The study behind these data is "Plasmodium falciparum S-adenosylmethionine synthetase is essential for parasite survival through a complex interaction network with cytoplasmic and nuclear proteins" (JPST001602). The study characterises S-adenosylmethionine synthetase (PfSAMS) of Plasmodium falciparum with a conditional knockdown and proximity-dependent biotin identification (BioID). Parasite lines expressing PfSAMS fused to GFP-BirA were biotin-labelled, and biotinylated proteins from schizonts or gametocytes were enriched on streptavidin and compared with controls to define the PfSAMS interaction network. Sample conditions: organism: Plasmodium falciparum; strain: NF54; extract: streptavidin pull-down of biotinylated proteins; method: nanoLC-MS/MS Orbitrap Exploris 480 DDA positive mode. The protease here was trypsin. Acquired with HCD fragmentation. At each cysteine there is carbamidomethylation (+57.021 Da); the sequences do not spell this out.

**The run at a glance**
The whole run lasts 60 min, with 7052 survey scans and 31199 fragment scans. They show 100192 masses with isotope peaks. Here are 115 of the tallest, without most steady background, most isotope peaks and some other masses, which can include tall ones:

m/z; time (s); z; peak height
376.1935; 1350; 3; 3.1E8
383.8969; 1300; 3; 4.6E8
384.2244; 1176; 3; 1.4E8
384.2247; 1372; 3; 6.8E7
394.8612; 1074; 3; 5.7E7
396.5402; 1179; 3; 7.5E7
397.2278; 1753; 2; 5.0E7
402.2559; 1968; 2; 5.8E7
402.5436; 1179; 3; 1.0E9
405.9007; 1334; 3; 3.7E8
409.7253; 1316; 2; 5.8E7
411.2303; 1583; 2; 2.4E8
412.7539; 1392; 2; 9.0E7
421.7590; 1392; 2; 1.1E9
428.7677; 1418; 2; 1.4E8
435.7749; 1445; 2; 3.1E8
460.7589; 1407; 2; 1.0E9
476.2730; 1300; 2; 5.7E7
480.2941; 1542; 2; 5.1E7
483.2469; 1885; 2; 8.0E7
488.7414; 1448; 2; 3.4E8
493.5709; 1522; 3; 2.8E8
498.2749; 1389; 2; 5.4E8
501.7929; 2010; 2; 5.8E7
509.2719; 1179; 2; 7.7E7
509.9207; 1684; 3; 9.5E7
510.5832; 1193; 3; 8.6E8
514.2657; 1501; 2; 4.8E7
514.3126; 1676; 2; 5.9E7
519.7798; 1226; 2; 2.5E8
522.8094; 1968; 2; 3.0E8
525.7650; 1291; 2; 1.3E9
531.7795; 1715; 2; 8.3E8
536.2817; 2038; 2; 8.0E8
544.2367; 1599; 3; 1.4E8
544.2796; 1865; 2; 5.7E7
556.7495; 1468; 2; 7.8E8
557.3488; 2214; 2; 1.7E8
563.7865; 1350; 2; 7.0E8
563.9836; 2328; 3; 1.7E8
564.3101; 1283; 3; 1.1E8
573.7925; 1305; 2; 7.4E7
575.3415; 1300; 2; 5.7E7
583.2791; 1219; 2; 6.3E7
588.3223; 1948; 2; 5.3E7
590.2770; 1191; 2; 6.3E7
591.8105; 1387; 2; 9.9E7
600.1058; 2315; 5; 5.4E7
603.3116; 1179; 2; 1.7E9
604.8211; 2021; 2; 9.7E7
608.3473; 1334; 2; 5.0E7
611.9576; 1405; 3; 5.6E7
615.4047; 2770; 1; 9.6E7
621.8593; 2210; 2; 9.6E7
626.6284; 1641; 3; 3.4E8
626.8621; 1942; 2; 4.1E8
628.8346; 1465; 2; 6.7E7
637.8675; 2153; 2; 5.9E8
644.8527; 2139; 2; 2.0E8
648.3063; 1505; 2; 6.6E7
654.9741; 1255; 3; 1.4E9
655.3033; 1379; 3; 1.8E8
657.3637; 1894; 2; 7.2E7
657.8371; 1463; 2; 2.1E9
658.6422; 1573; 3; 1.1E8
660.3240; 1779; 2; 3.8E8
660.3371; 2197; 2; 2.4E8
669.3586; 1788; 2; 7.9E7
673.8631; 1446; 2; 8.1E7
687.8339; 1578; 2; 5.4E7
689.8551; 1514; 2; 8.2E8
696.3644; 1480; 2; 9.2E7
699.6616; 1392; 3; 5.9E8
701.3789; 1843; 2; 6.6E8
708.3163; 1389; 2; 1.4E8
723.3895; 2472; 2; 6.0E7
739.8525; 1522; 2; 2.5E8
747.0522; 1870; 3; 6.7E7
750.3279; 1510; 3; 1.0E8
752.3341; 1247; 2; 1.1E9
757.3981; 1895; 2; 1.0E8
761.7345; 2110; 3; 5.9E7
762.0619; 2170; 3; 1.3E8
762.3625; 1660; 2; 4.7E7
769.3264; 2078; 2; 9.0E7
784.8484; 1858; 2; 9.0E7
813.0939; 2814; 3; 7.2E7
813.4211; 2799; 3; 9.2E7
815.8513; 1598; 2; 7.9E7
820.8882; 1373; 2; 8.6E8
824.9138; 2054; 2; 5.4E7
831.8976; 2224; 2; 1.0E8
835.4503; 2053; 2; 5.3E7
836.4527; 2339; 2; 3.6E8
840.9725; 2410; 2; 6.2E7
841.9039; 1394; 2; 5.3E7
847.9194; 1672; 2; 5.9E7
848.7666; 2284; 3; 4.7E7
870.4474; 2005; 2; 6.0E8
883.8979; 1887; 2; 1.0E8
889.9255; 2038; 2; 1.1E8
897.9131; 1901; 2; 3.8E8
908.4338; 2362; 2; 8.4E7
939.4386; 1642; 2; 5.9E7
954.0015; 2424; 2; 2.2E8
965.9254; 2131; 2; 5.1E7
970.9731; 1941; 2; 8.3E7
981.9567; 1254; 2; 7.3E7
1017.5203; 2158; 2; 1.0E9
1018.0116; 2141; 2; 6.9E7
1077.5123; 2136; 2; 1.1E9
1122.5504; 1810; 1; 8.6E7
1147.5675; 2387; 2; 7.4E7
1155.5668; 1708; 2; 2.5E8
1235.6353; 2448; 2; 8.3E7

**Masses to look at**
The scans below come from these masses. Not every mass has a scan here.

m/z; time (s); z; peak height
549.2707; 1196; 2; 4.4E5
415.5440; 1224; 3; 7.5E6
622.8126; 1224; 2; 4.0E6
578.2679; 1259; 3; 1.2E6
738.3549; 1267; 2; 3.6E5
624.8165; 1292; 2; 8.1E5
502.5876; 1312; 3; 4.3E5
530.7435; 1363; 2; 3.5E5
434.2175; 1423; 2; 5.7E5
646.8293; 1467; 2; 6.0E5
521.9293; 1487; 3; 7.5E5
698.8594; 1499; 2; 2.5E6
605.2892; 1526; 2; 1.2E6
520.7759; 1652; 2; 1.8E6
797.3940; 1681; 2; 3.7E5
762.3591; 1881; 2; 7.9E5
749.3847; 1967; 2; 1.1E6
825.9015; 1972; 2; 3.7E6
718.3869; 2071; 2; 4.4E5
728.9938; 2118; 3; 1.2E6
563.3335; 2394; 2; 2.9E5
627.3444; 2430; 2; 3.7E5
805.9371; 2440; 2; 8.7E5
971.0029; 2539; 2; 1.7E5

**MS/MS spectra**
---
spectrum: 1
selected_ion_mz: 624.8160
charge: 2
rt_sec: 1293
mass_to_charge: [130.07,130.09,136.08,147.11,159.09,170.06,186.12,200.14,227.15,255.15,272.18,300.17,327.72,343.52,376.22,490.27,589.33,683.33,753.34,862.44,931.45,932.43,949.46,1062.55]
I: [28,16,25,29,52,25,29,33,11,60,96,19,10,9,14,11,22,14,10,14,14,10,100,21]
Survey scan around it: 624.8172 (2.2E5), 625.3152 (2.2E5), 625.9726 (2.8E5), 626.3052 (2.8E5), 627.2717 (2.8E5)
Putative IDs: {"WLSGTDVNTQK": 0.99}
Ion assignments: 147.11 = y1, 376.22 = y3, 490.27 = y4, 589.33 = y5, 862.44 = y8, 949.46 = y9, 1062.55 = y10, 300.17 = b2, 130.09 = y1-NH3, 931.45 = y9-H2O, 932.43 = y9-NH3, 272.18 = a2, 159.09 = imm W

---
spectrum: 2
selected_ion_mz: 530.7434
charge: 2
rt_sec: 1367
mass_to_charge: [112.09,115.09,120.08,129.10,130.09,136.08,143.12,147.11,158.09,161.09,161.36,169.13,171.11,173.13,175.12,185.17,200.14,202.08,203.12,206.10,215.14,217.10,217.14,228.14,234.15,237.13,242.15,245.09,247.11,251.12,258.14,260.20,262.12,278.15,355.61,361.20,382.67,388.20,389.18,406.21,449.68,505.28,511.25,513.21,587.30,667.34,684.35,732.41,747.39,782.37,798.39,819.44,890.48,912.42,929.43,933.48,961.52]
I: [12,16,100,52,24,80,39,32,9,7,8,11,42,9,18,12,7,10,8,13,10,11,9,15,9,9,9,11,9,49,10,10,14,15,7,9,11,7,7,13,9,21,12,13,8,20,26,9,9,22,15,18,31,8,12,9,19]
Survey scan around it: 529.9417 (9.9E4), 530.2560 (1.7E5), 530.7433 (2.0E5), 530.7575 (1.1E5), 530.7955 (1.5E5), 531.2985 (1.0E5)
Putative IDs: {"MFDGVYNSK": 0.99}
Ion assignments: 147.11 = y1, 234.15 = y2, 511.25 = y4, 667.34 = y6, 782.37 = y7, 929.43 = y8, 129.10 = y1-H2O, 130.09 = y1-NH3, 912.42 = y8-NH3, 251.12 = a2, 120.08 = imm F, 136.08 = imm Y

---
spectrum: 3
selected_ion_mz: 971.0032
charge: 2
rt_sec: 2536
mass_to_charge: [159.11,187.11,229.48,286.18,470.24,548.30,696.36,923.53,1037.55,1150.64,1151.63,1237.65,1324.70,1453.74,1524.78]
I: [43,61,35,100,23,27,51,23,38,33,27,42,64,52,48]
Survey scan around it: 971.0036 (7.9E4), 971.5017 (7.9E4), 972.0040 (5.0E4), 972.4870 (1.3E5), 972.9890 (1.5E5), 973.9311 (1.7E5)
Putative IDs: {"SVVMAESSIDLLSELGYK": 0.99}
Ion assignments: 696.36 = y6, 1037.55 = y9, 1150.64 = y10, 1237.65 = y11, 1324.70 = y12, 1453.74 = y13, 1524.78 = y14, 187.11 = b2, 286.18 = b3, 470.24 = b5-H2O, 159.11 = a2

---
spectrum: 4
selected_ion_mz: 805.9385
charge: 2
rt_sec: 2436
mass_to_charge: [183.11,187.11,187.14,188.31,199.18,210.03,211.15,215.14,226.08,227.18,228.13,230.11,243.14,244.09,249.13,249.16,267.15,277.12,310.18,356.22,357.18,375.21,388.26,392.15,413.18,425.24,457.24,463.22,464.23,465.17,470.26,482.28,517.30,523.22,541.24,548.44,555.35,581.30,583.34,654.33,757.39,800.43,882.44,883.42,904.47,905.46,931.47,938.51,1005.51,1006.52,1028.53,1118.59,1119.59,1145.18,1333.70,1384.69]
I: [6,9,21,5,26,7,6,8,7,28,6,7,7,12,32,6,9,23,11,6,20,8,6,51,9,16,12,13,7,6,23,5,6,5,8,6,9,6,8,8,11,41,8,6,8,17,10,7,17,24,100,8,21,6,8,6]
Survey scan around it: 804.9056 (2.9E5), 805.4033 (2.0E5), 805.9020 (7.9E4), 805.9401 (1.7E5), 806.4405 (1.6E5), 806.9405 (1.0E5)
Putative IDs: {"LLENIPMPWEQIK": 0.99}
Ion assignments: 388.26 = y3, 517.30 = y4, 800.43 = y6, 931.47 = y7, 1028.53 = y8, 1384.69 = y11, 227.18 = b2, 356.22 = b3, 470.26 = b4, 583.34 = b5, 199.18 = a2, 555.35 = a5, 357.18 = int(LEN), 541.24 = int(PWEQ), 654.33 = int(PWEQI)
Likely co-fragmented peptide: FEDVLTFSNVFYK (2+), giving 277.12 = b2, 310.18 = y2, 392.15 = b3, 457.24 = y3, 757.39 = y6, 1005.51 = y8, 1118.59 = y9

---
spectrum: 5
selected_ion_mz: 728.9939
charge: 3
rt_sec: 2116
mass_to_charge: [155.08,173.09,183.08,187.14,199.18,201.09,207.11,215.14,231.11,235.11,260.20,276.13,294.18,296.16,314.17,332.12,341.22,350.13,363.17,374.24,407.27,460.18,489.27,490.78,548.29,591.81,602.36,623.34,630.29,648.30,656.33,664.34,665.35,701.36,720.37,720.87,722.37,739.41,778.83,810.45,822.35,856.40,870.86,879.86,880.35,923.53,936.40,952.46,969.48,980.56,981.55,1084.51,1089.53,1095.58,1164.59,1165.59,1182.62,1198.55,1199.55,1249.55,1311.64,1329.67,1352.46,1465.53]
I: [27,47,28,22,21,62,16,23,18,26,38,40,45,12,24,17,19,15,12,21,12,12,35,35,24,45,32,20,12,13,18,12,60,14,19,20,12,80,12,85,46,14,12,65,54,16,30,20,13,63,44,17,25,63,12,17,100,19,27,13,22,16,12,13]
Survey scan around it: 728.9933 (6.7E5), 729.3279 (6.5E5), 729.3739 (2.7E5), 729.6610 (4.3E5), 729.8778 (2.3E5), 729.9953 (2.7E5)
Putative IDs: {"EALLDSCFCHDVDSELFK": 0.99}
Ion assignments: 294.18 = y2, 407.27 = y3, 623.34 = y5, 952.46 = y8, 1089.53 = y9, 1249.55 = y10, 778.83 = y12++, 822.35 = y13++, 879.86 = y14++, 201.09 = b2, 314.17 = b3, 870.86 = y14-H2O++, 183.08 = b2-H2O, 296.16 = b3-H2O, 173.09 = a2

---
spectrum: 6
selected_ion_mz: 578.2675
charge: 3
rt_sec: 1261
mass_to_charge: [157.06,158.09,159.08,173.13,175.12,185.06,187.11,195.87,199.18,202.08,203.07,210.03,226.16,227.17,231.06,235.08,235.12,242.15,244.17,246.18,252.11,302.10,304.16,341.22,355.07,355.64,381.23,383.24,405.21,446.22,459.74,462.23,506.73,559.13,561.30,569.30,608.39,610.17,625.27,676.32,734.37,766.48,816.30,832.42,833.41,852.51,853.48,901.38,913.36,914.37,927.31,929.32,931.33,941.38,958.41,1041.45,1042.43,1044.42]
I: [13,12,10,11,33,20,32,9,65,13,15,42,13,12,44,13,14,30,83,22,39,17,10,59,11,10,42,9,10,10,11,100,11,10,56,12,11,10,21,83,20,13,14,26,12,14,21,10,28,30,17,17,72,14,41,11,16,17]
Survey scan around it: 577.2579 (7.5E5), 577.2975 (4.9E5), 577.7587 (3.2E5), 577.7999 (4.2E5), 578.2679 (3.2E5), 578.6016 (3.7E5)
Putative IDs: {"SNQGHTFEGVDVGTER": 0.99}
Ion assignments: 175.12 = y1, 304.16 = y2, 405.21 = y3, 462.23 = y4, 561.30 = y5, 676.32 = y6, 832.42 = y8, 202.08 = b2, 625.27 = b6, 901.38 = b8, 958.41 = b9, 158.09 = y1-NH3, 185.06 = b2-NH3, 941.38 = b9-NH3

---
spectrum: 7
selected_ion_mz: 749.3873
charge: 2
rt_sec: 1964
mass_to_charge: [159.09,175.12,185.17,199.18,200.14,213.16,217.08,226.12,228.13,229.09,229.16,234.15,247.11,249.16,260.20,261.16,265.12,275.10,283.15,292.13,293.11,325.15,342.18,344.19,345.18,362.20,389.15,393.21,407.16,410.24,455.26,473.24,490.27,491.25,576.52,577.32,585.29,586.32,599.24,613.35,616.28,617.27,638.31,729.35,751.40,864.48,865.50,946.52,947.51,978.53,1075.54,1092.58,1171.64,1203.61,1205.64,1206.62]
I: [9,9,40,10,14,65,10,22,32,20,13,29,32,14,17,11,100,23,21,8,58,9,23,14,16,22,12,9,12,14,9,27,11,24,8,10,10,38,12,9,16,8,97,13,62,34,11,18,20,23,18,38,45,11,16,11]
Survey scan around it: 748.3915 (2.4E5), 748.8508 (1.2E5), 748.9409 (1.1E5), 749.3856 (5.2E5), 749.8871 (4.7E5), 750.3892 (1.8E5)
Putative IDs: {"EYLNNLIFEQSK": 0.99}
Ion assignments: 234.15 = y2, 362.20 = y3, 491.25 = y4, 638.31 = y5, 751.40 = y6, 864.48 = y7, 978.53 = y8, 1092.58 = y9, 1205.64 = y10, 293.11 = b2, 344.19 = y3-H2O, 345.18 = y3-NH3, 473.24 = y4-H2O, 1075.54 = y9-NH3, 275.10 = b2-H2O, 616.28 = b5-H2O, 617.27 = b5-NH3, 729.35 = b6-H2O, 265.12 = a2, 200.14 = int(LN-CO), 228.13 = int(LN), 229.09 = int(NN), 261.16 = int(IF), 342.18 = int(LNN), 455.26 = int(LNNL)

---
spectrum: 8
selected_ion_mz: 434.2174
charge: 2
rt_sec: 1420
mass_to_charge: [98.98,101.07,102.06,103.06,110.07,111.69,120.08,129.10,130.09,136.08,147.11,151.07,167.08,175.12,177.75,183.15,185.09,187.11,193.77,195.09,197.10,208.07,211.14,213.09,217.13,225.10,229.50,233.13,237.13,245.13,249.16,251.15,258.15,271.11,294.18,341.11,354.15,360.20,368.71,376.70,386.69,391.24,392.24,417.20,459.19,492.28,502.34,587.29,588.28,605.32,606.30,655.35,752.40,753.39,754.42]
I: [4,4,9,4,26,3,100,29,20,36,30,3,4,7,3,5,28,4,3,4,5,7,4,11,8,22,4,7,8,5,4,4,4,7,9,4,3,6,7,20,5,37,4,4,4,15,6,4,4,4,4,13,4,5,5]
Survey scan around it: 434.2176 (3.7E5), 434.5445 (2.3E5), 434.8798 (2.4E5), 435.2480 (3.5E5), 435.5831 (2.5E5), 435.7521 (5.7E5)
Putative IDs: {"DPYTPFK": 0.99}
Ion assignments: 147.11 = y1, 294.18 = y2, 391.24 = y3, 492.28 = y4, 655.35 = y5, 752.40 = y6, 376.70 = y6++, 213.09 = b2, 129.10 = y1-H2O, 130.09 = y1-NH3, 459.19 = b4-H2O, 185.09 = a2, 217.13 = int(PF-CO), 245.13 = int(PF), 120.08 = imm F, 136.08 = imm Y

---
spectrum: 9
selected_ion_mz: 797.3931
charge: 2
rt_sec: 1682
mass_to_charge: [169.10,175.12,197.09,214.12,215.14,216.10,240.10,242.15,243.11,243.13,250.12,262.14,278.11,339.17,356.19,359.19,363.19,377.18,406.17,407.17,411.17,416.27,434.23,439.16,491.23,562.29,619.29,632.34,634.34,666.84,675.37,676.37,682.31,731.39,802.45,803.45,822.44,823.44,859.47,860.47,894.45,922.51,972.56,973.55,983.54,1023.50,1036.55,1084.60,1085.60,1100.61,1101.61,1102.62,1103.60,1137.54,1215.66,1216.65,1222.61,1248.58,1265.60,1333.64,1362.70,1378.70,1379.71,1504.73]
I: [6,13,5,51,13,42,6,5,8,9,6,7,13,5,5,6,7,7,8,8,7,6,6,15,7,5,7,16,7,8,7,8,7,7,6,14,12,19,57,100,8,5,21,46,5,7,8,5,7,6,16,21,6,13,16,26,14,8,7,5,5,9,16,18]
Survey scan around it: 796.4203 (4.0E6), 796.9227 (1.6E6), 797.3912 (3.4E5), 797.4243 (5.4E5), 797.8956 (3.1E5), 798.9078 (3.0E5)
Putative IDs: {"TNIQNEYNDLLEK": 0.90}
Ion assignments: 731.39 = y6, 894.45 = y7, 1023.50 = y8, 1137.54 = y9, 1265.60 = y10, 1378.70 = y11, 216.10 = b2, 1248.58 = y10-NH3, 682.31 = b6-H2O
Likely co-fragmented peptide: VNYNQIGGLSEQIR (2+), giving 175.12 = y1, 214.12 = b2, 377.18 = b3, 491.23 = b4, 632.34 = y5, 802.45 = y7, 859.47 = y8

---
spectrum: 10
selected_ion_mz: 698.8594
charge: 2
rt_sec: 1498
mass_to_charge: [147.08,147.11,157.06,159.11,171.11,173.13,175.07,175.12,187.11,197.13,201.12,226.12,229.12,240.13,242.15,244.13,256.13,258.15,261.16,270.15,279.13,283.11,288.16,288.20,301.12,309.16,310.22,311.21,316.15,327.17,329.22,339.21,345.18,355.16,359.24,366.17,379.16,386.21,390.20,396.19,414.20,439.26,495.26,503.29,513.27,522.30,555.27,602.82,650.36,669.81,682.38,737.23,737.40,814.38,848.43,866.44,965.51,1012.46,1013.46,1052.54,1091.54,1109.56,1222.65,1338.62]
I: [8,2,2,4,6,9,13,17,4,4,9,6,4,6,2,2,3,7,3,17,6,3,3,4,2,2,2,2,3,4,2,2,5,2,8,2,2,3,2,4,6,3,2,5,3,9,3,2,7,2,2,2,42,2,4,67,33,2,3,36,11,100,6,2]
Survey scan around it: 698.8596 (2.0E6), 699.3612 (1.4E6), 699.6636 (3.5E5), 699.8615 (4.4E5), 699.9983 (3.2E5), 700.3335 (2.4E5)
Putative IDs: {"SSIGSVESQYAIR": 0.99}
Ion assignments: 175.12 = y1, 288.20 = y2, 359.24 = y3, 522.30 = y4, 650.36 = y5, 737.40 = y6, 866.44 = y7, 965.51 = y8, 1052.54 = y9, 1109.56 = y10, 1222.65 = y11, 175.07 = b2, 288.16 = b3, 345.18 = b4, 848.43 = y7-H2O, 1091.54 = y10-H2O, 602.82 = y11-H2O++, 157.06 = b2-H2O, 270.15 = b3-H2O, 327.17 = b4-H2O, 414.20 = b5-H2O, 513.27 = b6-H2O, 147.08 = a2, 159.11 = int(SV-CO), 171.11 = int(IG), 173.13 = int(SI-CO), 187.11 = int(SV), 201.12 = int(SI), 226.12 = int(GSV-H2O), 229.12 = int(VE), 240.13 = int(SIG-H2O), 244.13 = int(GSV), 258.15 = int(SIG), 316.15 = int(SVE), 379.16 = int(SQY)

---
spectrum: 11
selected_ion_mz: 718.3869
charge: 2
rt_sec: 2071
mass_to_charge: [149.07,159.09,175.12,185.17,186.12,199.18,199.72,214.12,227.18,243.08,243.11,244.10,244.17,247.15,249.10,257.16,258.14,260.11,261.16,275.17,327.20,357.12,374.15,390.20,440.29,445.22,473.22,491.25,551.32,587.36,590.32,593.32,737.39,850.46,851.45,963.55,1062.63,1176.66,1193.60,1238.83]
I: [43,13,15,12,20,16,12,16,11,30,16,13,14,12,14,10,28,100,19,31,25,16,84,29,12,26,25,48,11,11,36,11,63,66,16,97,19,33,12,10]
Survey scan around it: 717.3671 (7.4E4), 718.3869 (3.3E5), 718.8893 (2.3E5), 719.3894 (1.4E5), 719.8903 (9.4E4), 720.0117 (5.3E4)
Putative IDs: {"MQNVIIFVTDQK": 0.99}
Ion assignments: 275.17 = y2, 390.20 = y3, 491.25 = y4, 590.32 = y5, 737.39 = y6, 850.46 = y7, 963.55 = y8, 1062.63 = y9, 1176.66 = y10, 260.11 = b2, 374.15 = b3, 473.22 = b4, 257.16 = y2-H2O, 258.14 = y2-NH3, 243.08 = b2-NH3, 357.12 = b3-NH3, 445.22 = a4, 186.12 = int(NV-CO), 199.18 = int(II-CO), 214.12 = int(NV), 227.18 = int(II), 243.11 = int(QN), 244.10 = int(DQ), 247.15 = int(FV), 261.16 = int(IF), 327.20 = int(NVI), 440.29 = int(NVII)

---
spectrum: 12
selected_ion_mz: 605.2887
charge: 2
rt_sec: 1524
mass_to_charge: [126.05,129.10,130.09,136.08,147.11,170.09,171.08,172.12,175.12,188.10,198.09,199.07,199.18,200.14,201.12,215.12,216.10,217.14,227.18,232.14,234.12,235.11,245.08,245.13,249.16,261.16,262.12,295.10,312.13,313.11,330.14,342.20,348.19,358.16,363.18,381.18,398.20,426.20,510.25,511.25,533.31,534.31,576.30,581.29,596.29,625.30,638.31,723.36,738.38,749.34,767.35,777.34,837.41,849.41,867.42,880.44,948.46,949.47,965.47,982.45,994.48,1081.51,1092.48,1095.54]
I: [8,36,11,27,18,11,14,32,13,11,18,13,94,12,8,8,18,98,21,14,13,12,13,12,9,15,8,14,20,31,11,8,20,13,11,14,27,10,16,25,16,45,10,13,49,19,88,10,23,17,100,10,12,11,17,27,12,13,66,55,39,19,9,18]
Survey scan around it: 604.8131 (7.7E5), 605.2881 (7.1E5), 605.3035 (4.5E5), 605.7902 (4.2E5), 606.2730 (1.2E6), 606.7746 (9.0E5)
Putative IDs: {"QSNIEGAFMGR": 0.99}
Ion assignments: 175.12 = y1, 232.14 = y2, 363.18 = y3, 510.25 = y4, 581.29 = y5, 638.31 = y6, 767.35 = y7, 880.44 = y8, 994.48 = y9, 1081.51 = y10, 216.10 = b2, 330.14 = b3, 215.12 = y2-NH3, 749.34 = y7-H2O, 198.09 = b2-H2O, 199.07 = b2-NH3, 312.13 = b3-H2O, 313.11 = b3-NH3, 426.20 = b4-NH3, 188.10 = a2, 596.29 = p-H2O++
Likely co-fragmented peptide: LLDELNYSNK (2+), giving 147.11 = y1, 227.18 = b2, 261.16 = y2, 342.20 = b3, 348.19 = y3, 511.25 = y4, 625.30 = y5, 738.38 = y6, 867.42 = y7, 982.45 = y8, 1095.54 = y9

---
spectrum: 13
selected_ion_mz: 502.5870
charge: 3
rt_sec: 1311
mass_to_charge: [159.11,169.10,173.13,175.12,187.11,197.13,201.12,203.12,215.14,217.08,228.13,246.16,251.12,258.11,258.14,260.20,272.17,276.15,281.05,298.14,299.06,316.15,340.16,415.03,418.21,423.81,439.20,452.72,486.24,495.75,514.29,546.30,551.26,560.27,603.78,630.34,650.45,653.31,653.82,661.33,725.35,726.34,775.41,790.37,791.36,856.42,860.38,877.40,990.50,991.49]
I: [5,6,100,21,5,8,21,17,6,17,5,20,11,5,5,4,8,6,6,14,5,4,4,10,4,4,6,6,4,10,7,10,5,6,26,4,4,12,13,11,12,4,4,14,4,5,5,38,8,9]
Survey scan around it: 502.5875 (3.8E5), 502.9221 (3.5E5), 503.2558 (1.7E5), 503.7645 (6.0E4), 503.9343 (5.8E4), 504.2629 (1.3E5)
Putative IDs: {"SIVSEISEDKNER": 0.99}
Ion assignments: 175.12 = y1, 418.21 = y3, 546.30 = y4, 790.37 = y6, 877.40 = y7, 439.20 = y7++, 495.75 = y8++, 560.27 = y9++, 603.78 = y10++, 653.31 = y11++, 201.12 = b2, 860.38 = y7-NH3, 551.26 = y9-H2O++, 173.13 = a2, 159.11 = int(VS-CO), 169.10 = int(VS-H2O), 187.11 = int(VS), 217.08 = int(SE), 298.14 = int(VSE-H2O), 316.15 = int(VSE), 653.82 = y11++ 13C

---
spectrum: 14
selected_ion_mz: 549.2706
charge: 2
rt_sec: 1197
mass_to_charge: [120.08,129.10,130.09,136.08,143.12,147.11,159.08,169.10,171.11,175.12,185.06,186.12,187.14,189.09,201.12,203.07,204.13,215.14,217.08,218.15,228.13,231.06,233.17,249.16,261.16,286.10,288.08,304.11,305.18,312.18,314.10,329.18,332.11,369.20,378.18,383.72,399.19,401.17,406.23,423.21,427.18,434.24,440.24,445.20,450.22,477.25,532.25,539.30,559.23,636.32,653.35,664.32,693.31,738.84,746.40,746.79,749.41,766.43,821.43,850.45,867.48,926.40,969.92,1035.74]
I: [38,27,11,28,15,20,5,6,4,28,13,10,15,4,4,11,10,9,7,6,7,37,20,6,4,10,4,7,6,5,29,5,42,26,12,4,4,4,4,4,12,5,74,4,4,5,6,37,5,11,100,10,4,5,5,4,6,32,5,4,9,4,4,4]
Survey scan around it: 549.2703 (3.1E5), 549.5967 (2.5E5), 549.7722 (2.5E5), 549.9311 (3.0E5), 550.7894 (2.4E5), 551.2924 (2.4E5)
Putative IDs: {"DDTLNVAGHR": 0.99}
Ion assignments: 175.12 = y1, 312.18 = y2, 369.20 = y3, 440.24 = y4, 539.30 = y5, 653.35 = y6, 766.43 = y7, 383.72 = y7++, 867.48 = y8, 434.24 = y8++, 231.06 = b2, 332.11 = b3, 445.20 = b4, 559.23 = b5, 423.21 = y4-NH3, 636.32 = y6-NH3, 749.41 = y7-NH3, 850.45 = y8-NH3, 314.10 = b3-H2O, 427.18 = b4-H2O, 203.07 = a2, 304.11 = a3, 143.12 = int(VA-CO), 171.11 = int(VA), 187.14 = int(TL-CO), 189.09 = int(DT-CO), 215.14 = int(TL), 217.08 = int(DT), 228.13 = int(LN), 329.18 = int(TLN)

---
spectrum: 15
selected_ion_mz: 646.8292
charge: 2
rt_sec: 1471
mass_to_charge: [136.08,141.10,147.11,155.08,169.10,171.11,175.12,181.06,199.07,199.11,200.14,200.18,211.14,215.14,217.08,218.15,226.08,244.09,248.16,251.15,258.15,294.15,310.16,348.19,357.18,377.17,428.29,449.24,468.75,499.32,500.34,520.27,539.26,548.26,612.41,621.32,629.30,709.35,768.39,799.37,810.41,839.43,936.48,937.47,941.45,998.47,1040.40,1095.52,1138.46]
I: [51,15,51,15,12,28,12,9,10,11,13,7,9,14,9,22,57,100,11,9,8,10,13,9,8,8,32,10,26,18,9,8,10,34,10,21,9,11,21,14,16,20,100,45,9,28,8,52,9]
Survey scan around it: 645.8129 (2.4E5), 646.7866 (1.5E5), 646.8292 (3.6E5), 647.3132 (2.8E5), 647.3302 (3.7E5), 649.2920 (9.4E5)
Putative IDs: {"ENIPAFTATGGSK": 0.99}
Ion assignments: 147.11 = y1, 348.19 = y4, 449.24 = y5, 520.27 = y6, 621.32 = y7, 768.39 = y8, 839.43 = y9, 936.48 = y10, 468.75 = y10++, 244.09 = b2, 357.18 = b3, 226.08 = b2-H2O, 141.10 = int(PA-CO), 169.10 = int(PA)

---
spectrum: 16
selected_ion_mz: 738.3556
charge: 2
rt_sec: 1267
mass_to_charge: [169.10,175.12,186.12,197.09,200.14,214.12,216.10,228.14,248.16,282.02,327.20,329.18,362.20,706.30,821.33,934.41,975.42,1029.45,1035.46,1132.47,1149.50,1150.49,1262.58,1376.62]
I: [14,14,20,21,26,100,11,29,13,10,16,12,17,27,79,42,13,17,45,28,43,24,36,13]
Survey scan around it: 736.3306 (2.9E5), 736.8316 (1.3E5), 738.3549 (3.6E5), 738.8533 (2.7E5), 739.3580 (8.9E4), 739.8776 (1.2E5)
Putative IDs: {"VNLNTIDNDDNTK": 0.99}
Ion assignments: 248.16 = y2, 362.20 = y3, 706.30 = y6, 821.33 = y7, 934.41 = y8, 1035.46 = y9, 1149.50 = y10, 1262.58 = y11, 1376.62 = y12, 214.12 = b2, 327.20 = b3, 1132.47 = y10-NH3, 197.09 = b2-NH3, 186.12 = a2, 200.14 = int(NL-CO), 216.10 = int(NT), 228.14 = int(NL)

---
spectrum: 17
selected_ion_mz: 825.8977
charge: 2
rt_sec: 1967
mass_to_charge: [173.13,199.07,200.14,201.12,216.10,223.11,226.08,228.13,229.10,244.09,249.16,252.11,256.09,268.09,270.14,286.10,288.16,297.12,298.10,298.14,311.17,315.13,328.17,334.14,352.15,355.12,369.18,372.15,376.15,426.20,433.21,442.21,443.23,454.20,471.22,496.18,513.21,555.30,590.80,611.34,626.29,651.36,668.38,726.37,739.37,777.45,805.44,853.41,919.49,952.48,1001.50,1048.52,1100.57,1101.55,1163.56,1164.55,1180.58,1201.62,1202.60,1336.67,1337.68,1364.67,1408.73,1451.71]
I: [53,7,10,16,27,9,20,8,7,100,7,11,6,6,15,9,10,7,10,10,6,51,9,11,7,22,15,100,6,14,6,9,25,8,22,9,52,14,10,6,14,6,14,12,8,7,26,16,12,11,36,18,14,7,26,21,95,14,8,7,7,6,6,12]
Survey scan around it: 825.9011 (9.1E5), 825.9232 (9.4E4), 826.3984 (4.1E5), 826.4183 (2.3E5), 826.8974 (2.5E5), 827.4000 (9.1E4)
Putative IDs: {"NEAGVPMVNLLHNEN": 0.99}
Ion assignments: 376.15 = y3, 513.21 = y4, 626.29 = y5, 739.37 = y6, 853.41 = y7, 952.48 = y8, 1180.58 = y10, 590.80 = y10++, 1336.67 = y12, 244.09 = b2, 315.13 = b3, 372.15 = b4, 471.22 = b5, 496.18 = y4-NH3, 1163.56 = y10-NH3, 226.08 = b2-H2O, 297.12 = b3-H2O, 298.10 = b3-NH3, 355.12 = b4-NH3, 454.20 = b5-NH3, 216.10 = a2, 443.23 = a5, 200.14 = int(NL-CO), 228.13 = int(NL), 229.10 = int(PM), 252.11 = int(HN), 328.17 = int(VPM), 442.21 = int(PMVN), 555.30 = int(PMVNL), 668.38 = int(PMVNLL), 1337.68 = y12 13C

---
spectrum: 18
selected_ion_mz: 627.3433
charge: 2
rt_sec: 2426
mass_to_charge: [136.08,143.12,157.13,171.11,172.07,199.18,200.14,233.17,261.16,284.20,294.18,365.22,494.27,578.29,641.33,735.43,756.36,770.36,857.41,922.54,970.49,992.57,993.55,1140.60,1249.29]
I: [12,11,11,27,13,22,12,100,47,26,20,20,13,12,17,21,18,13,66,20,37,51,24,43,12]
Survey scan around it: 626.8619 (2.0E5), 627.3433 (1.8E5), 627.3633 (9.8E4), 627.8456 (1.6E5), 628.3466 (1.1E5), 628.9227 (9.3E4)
Putative IDs: {"IGLLTDFEAFK": 0.99}
Ion assignments: 294.18 = y2, 365.22 = y3, 494.27 = y4, 641.33 = y5, 756.36 = y6, 857.41 = y7, 970.49 = y8, 1140.60 = y10, 171.11 = b2, 284.20 = b3, 143.12 = a2

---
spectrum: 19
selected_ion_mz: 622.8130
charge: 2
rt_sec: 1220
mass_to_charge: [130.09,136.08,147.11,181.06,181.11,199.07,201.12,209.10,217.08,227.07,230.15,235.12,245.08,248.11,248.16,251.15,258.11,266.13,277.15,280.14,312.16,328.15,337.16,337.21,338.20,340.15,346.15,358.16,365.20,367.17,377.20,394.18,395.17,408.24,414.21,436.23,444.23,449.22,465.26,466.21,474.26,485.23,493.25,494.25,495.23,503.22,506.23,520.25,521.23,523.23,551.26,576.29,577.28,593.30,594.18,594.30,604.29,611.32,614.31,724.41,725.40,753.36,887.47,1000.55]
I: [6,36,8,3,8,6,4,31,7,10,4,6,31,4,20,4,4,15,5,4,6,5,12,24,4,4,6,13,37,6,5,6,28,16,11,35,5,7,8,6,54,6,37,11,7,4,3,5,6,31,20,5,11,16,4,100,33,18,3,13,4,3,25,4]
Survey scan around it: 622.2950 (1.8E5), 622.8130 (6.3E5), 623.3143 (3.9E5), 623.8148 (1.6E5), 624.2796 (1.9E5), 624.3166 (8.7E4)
Putative IDs: {"EDIYIHPETK": 0.99}
Ion assignments: 147.11 = y1, 248.16 = y2, 377.20 = y3, 474.26 = y4, 611.32 = y5, 724.41 = y6, 887.47 = y7, 444.23 = y7++, 1000.55 = y8, 245.08 = b2, 358.16 = b3, 521.23 = b4, 130.09 = y1-NH3, 230.15 = y2-H2O, 593.30 = y5-H2O, 227.07 = b2-H2O, 340.15 = b3-H2O, 503.22 = b4-H2O, 753.36 = b6-H2O, 217.08 = a2, 328.15 = int(PET), 136.08 = imm Y

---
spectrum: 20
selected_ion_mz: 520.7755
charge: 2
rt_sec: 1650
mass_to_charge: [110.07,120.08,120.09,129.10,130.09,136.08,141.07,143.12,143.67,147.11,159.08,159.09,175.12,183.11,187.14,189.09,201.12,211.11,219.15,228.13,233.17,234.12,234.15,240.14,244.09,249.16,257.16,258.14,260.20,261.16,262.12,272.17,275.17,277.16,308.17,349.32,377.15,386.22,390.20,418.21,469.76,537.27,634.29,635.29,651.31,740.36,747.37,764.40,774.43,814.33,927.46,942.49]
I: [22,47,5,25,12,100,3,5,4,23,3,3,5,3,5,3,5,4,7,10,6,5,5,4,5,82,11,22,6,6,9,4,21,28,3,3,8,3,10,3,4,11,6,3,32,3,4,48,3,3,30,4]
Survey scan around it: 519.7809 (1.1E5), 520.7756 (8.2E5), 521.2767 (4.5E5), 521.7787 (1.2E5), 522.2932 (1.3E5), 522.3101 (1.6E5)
Putative IDs: {"IYINFDQK": 0.99}
Ion assignments: 147.11 = y1, 275.17 = y2, 390.20 = y3, 537.27 = y4, 651.31 = y5, 764.40 = y6, 927.46 = y7, 277.16 = b2, 129.10 = y1-H2O, 130.09 = y1-NH3, 257.16 = y2-H2O, 258.14 = y2-NH3, 634.29 = y5-NH3, 747.37 = y6-NH3, 249.16 = a2, 228.13 = int(IN), 244.09 = int(DQ), 262.12 = int(NF), 377.15 = int(NFD), 120.08 = imm F, 136.08 = imm Y

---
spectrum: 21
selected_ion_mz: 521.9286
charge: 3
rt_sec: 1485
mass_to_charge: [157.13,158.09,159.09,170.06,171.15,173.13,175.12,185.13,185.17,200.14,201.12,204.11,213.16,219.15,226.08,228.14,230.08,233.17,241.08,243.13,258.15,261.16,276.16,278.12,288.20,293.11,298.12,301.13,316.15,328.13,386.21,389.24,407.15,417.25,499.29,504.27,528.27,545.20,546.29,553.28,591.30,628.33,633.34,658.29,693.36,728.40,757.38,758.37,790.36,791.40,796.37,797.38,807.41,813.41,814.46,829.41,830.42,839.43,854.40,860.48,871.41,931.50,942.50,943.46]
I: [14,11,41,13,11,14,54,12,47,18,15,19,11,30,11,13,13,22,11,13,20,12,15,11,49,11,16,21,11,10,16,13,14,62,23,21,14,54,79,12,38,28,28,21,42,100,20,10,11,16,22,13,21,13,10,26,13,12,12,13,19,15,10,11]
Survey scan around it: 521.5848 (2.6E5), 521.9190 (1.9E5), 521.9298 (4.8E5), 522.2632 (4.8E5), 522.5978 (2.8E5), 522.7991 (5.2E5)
Putative IDs: {"KQELEENFEELR": 0.99}
Ion assignments: 175.12 = y1, 288.20 = y2, 417.25 = y3, 546.29 = y4, 693.36 = y5, 807.41 = y6, 386.21 = b3, 499.29 = b4, 628.33 = b5, 757.38 = b6, 871.41 = b7, 158.09 = y1-NH3, 528.27 = y4-H2O, 790.36 = y6-NH3, 854.40 = b7-NH3

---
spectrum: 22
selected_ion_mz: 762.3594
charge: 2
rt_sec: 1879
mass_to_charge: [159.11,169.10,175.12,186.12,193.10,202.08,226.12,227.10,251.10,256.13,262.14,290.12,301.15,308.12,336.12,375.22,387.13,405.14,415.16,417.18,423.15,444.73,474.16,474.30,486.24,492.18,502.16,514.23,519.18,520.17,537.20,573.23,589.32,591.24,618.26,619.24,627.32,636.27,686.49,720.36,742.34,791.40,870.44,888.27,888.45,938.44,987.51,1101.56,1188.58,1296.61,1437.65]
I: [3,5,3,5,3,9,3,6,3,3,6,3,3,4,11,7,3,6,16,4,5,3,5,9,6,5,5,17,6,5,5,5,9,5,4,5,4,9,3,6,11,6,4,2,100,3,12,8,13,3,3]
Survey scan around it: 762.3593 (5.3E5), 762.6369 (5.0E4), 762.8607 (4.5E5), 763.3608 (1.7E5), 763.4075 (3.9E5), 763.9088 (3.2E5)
Putative IDs: {"DGYSNVPAMDVLDK": 0.99}
Ion assignments: 262.14 = y2, 375.22 = y3, 474.30 = y4, 589.32 = y5, 720.36 = y6, 791.40 = y7, 888.45 = y8, 444.73 = y8++, 987.51 = y9, 1101.56 = y10, 1188.58 = y11, 336.12 = b3, 423.15 = b4, 537.20 = b5, 636.27 = b6, 870.44 = y8-H2O, 405.14 = b4-H2O, 519.18 = b5-H2O, 520.17 = b5-NH3, 618.26 = b6-H2O, 619.24 = b6-NH3, 308.12 = a3, 169.10 = int(PA), 202.08 = int(SN), 251.10 = int(YS), 301.15 = int(SNV), 415.16 = int(PAMD), 514.23 = int(PAMDV), 627.32 = int(PAMDVL)

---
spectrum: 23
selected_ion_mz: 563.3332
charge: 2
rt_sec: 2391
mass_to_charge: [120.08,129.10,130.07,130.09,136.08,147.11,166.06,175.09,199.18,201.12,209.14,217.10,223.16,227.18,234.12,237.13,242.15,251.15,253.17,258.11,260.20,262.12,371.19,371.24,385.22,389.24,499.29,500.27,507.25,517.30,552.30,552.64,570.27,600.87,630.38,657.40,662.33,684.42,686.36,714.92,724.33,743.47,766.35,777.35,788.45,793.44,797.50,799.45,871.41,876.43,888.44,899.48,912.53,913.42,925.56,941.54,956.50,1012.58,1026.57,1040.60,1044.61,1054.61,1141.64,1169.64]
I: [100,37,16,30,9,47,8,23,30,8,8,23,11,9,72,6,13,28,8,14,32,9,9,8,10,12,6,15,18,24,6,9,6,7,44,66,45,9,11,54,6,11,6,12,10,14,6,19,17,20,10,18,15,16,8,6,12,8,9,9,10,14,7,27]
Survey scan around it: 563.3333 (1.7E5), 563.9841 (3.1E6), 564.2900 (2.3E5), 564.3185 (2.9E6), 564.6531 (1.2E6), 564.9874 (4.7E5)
Putative IDs: {"LLSIFYELK": 0.99}
Ion assignments: 147.11 = y1, 260.20 = y2, 389.24 = y3, 552.30 = y4, 899.48 = y7, 1012.58 = y8, 227.18 = b2, 129.10 = y1-H2O, 130.09 = y1-NH3, 199.18 = a2, 120.08 = imm F, 136.08 = imm Y
Likely co-fragmented peptide: NFDLRPGFIIQELK (3+), giving 262.12 = b2, 517.30 = y4, 630.38 = y5, 743.47 = y6, 1044.61 = y9

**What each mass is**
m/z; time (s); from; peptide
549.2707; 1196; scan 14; DDTLNVAGHR
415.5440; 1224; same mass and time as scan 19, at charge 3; EDIYIHPETK
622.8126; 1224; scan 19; EDIYIHPETK
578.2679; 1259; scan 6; SNQGHTFEGVDVGTER
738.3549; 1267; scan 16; VNLNTIDNDDNTK
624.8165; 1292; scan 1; WLSGTDVNTQK
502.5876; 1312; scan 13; SIVSEISEDKNER
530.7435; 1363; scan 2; MFDGVYNSK
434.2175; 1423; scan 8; DPYTPFK
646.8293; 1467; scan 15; ENIPAFTATGGSK
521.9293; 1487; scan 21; KQELEENFEELR
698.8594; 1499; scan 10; SSIGSVESQYAIR
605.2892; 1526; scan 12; QSNIEGAFMGR
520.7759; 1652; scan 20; IYINFDQK
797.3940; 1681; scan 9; TNIQNEYNDLLEK
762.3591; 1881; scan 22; DGYSNVPAMDVLDK
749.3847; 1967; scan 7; EYLNNLIFEQSK
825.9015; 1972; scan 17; NEAGVPMVNLLHNEN
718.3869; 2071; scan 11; MQNVIIFVTDQK
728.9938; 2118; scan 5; EALLDSCFCHDVDSELFK
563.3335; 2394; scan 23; LLSIFYELK
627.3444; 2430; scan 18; IGLLTDFEAFK
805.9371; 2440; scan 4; LLENIPMPWEQIK
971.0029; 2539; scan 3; SVVMAESSIDLLSELGYK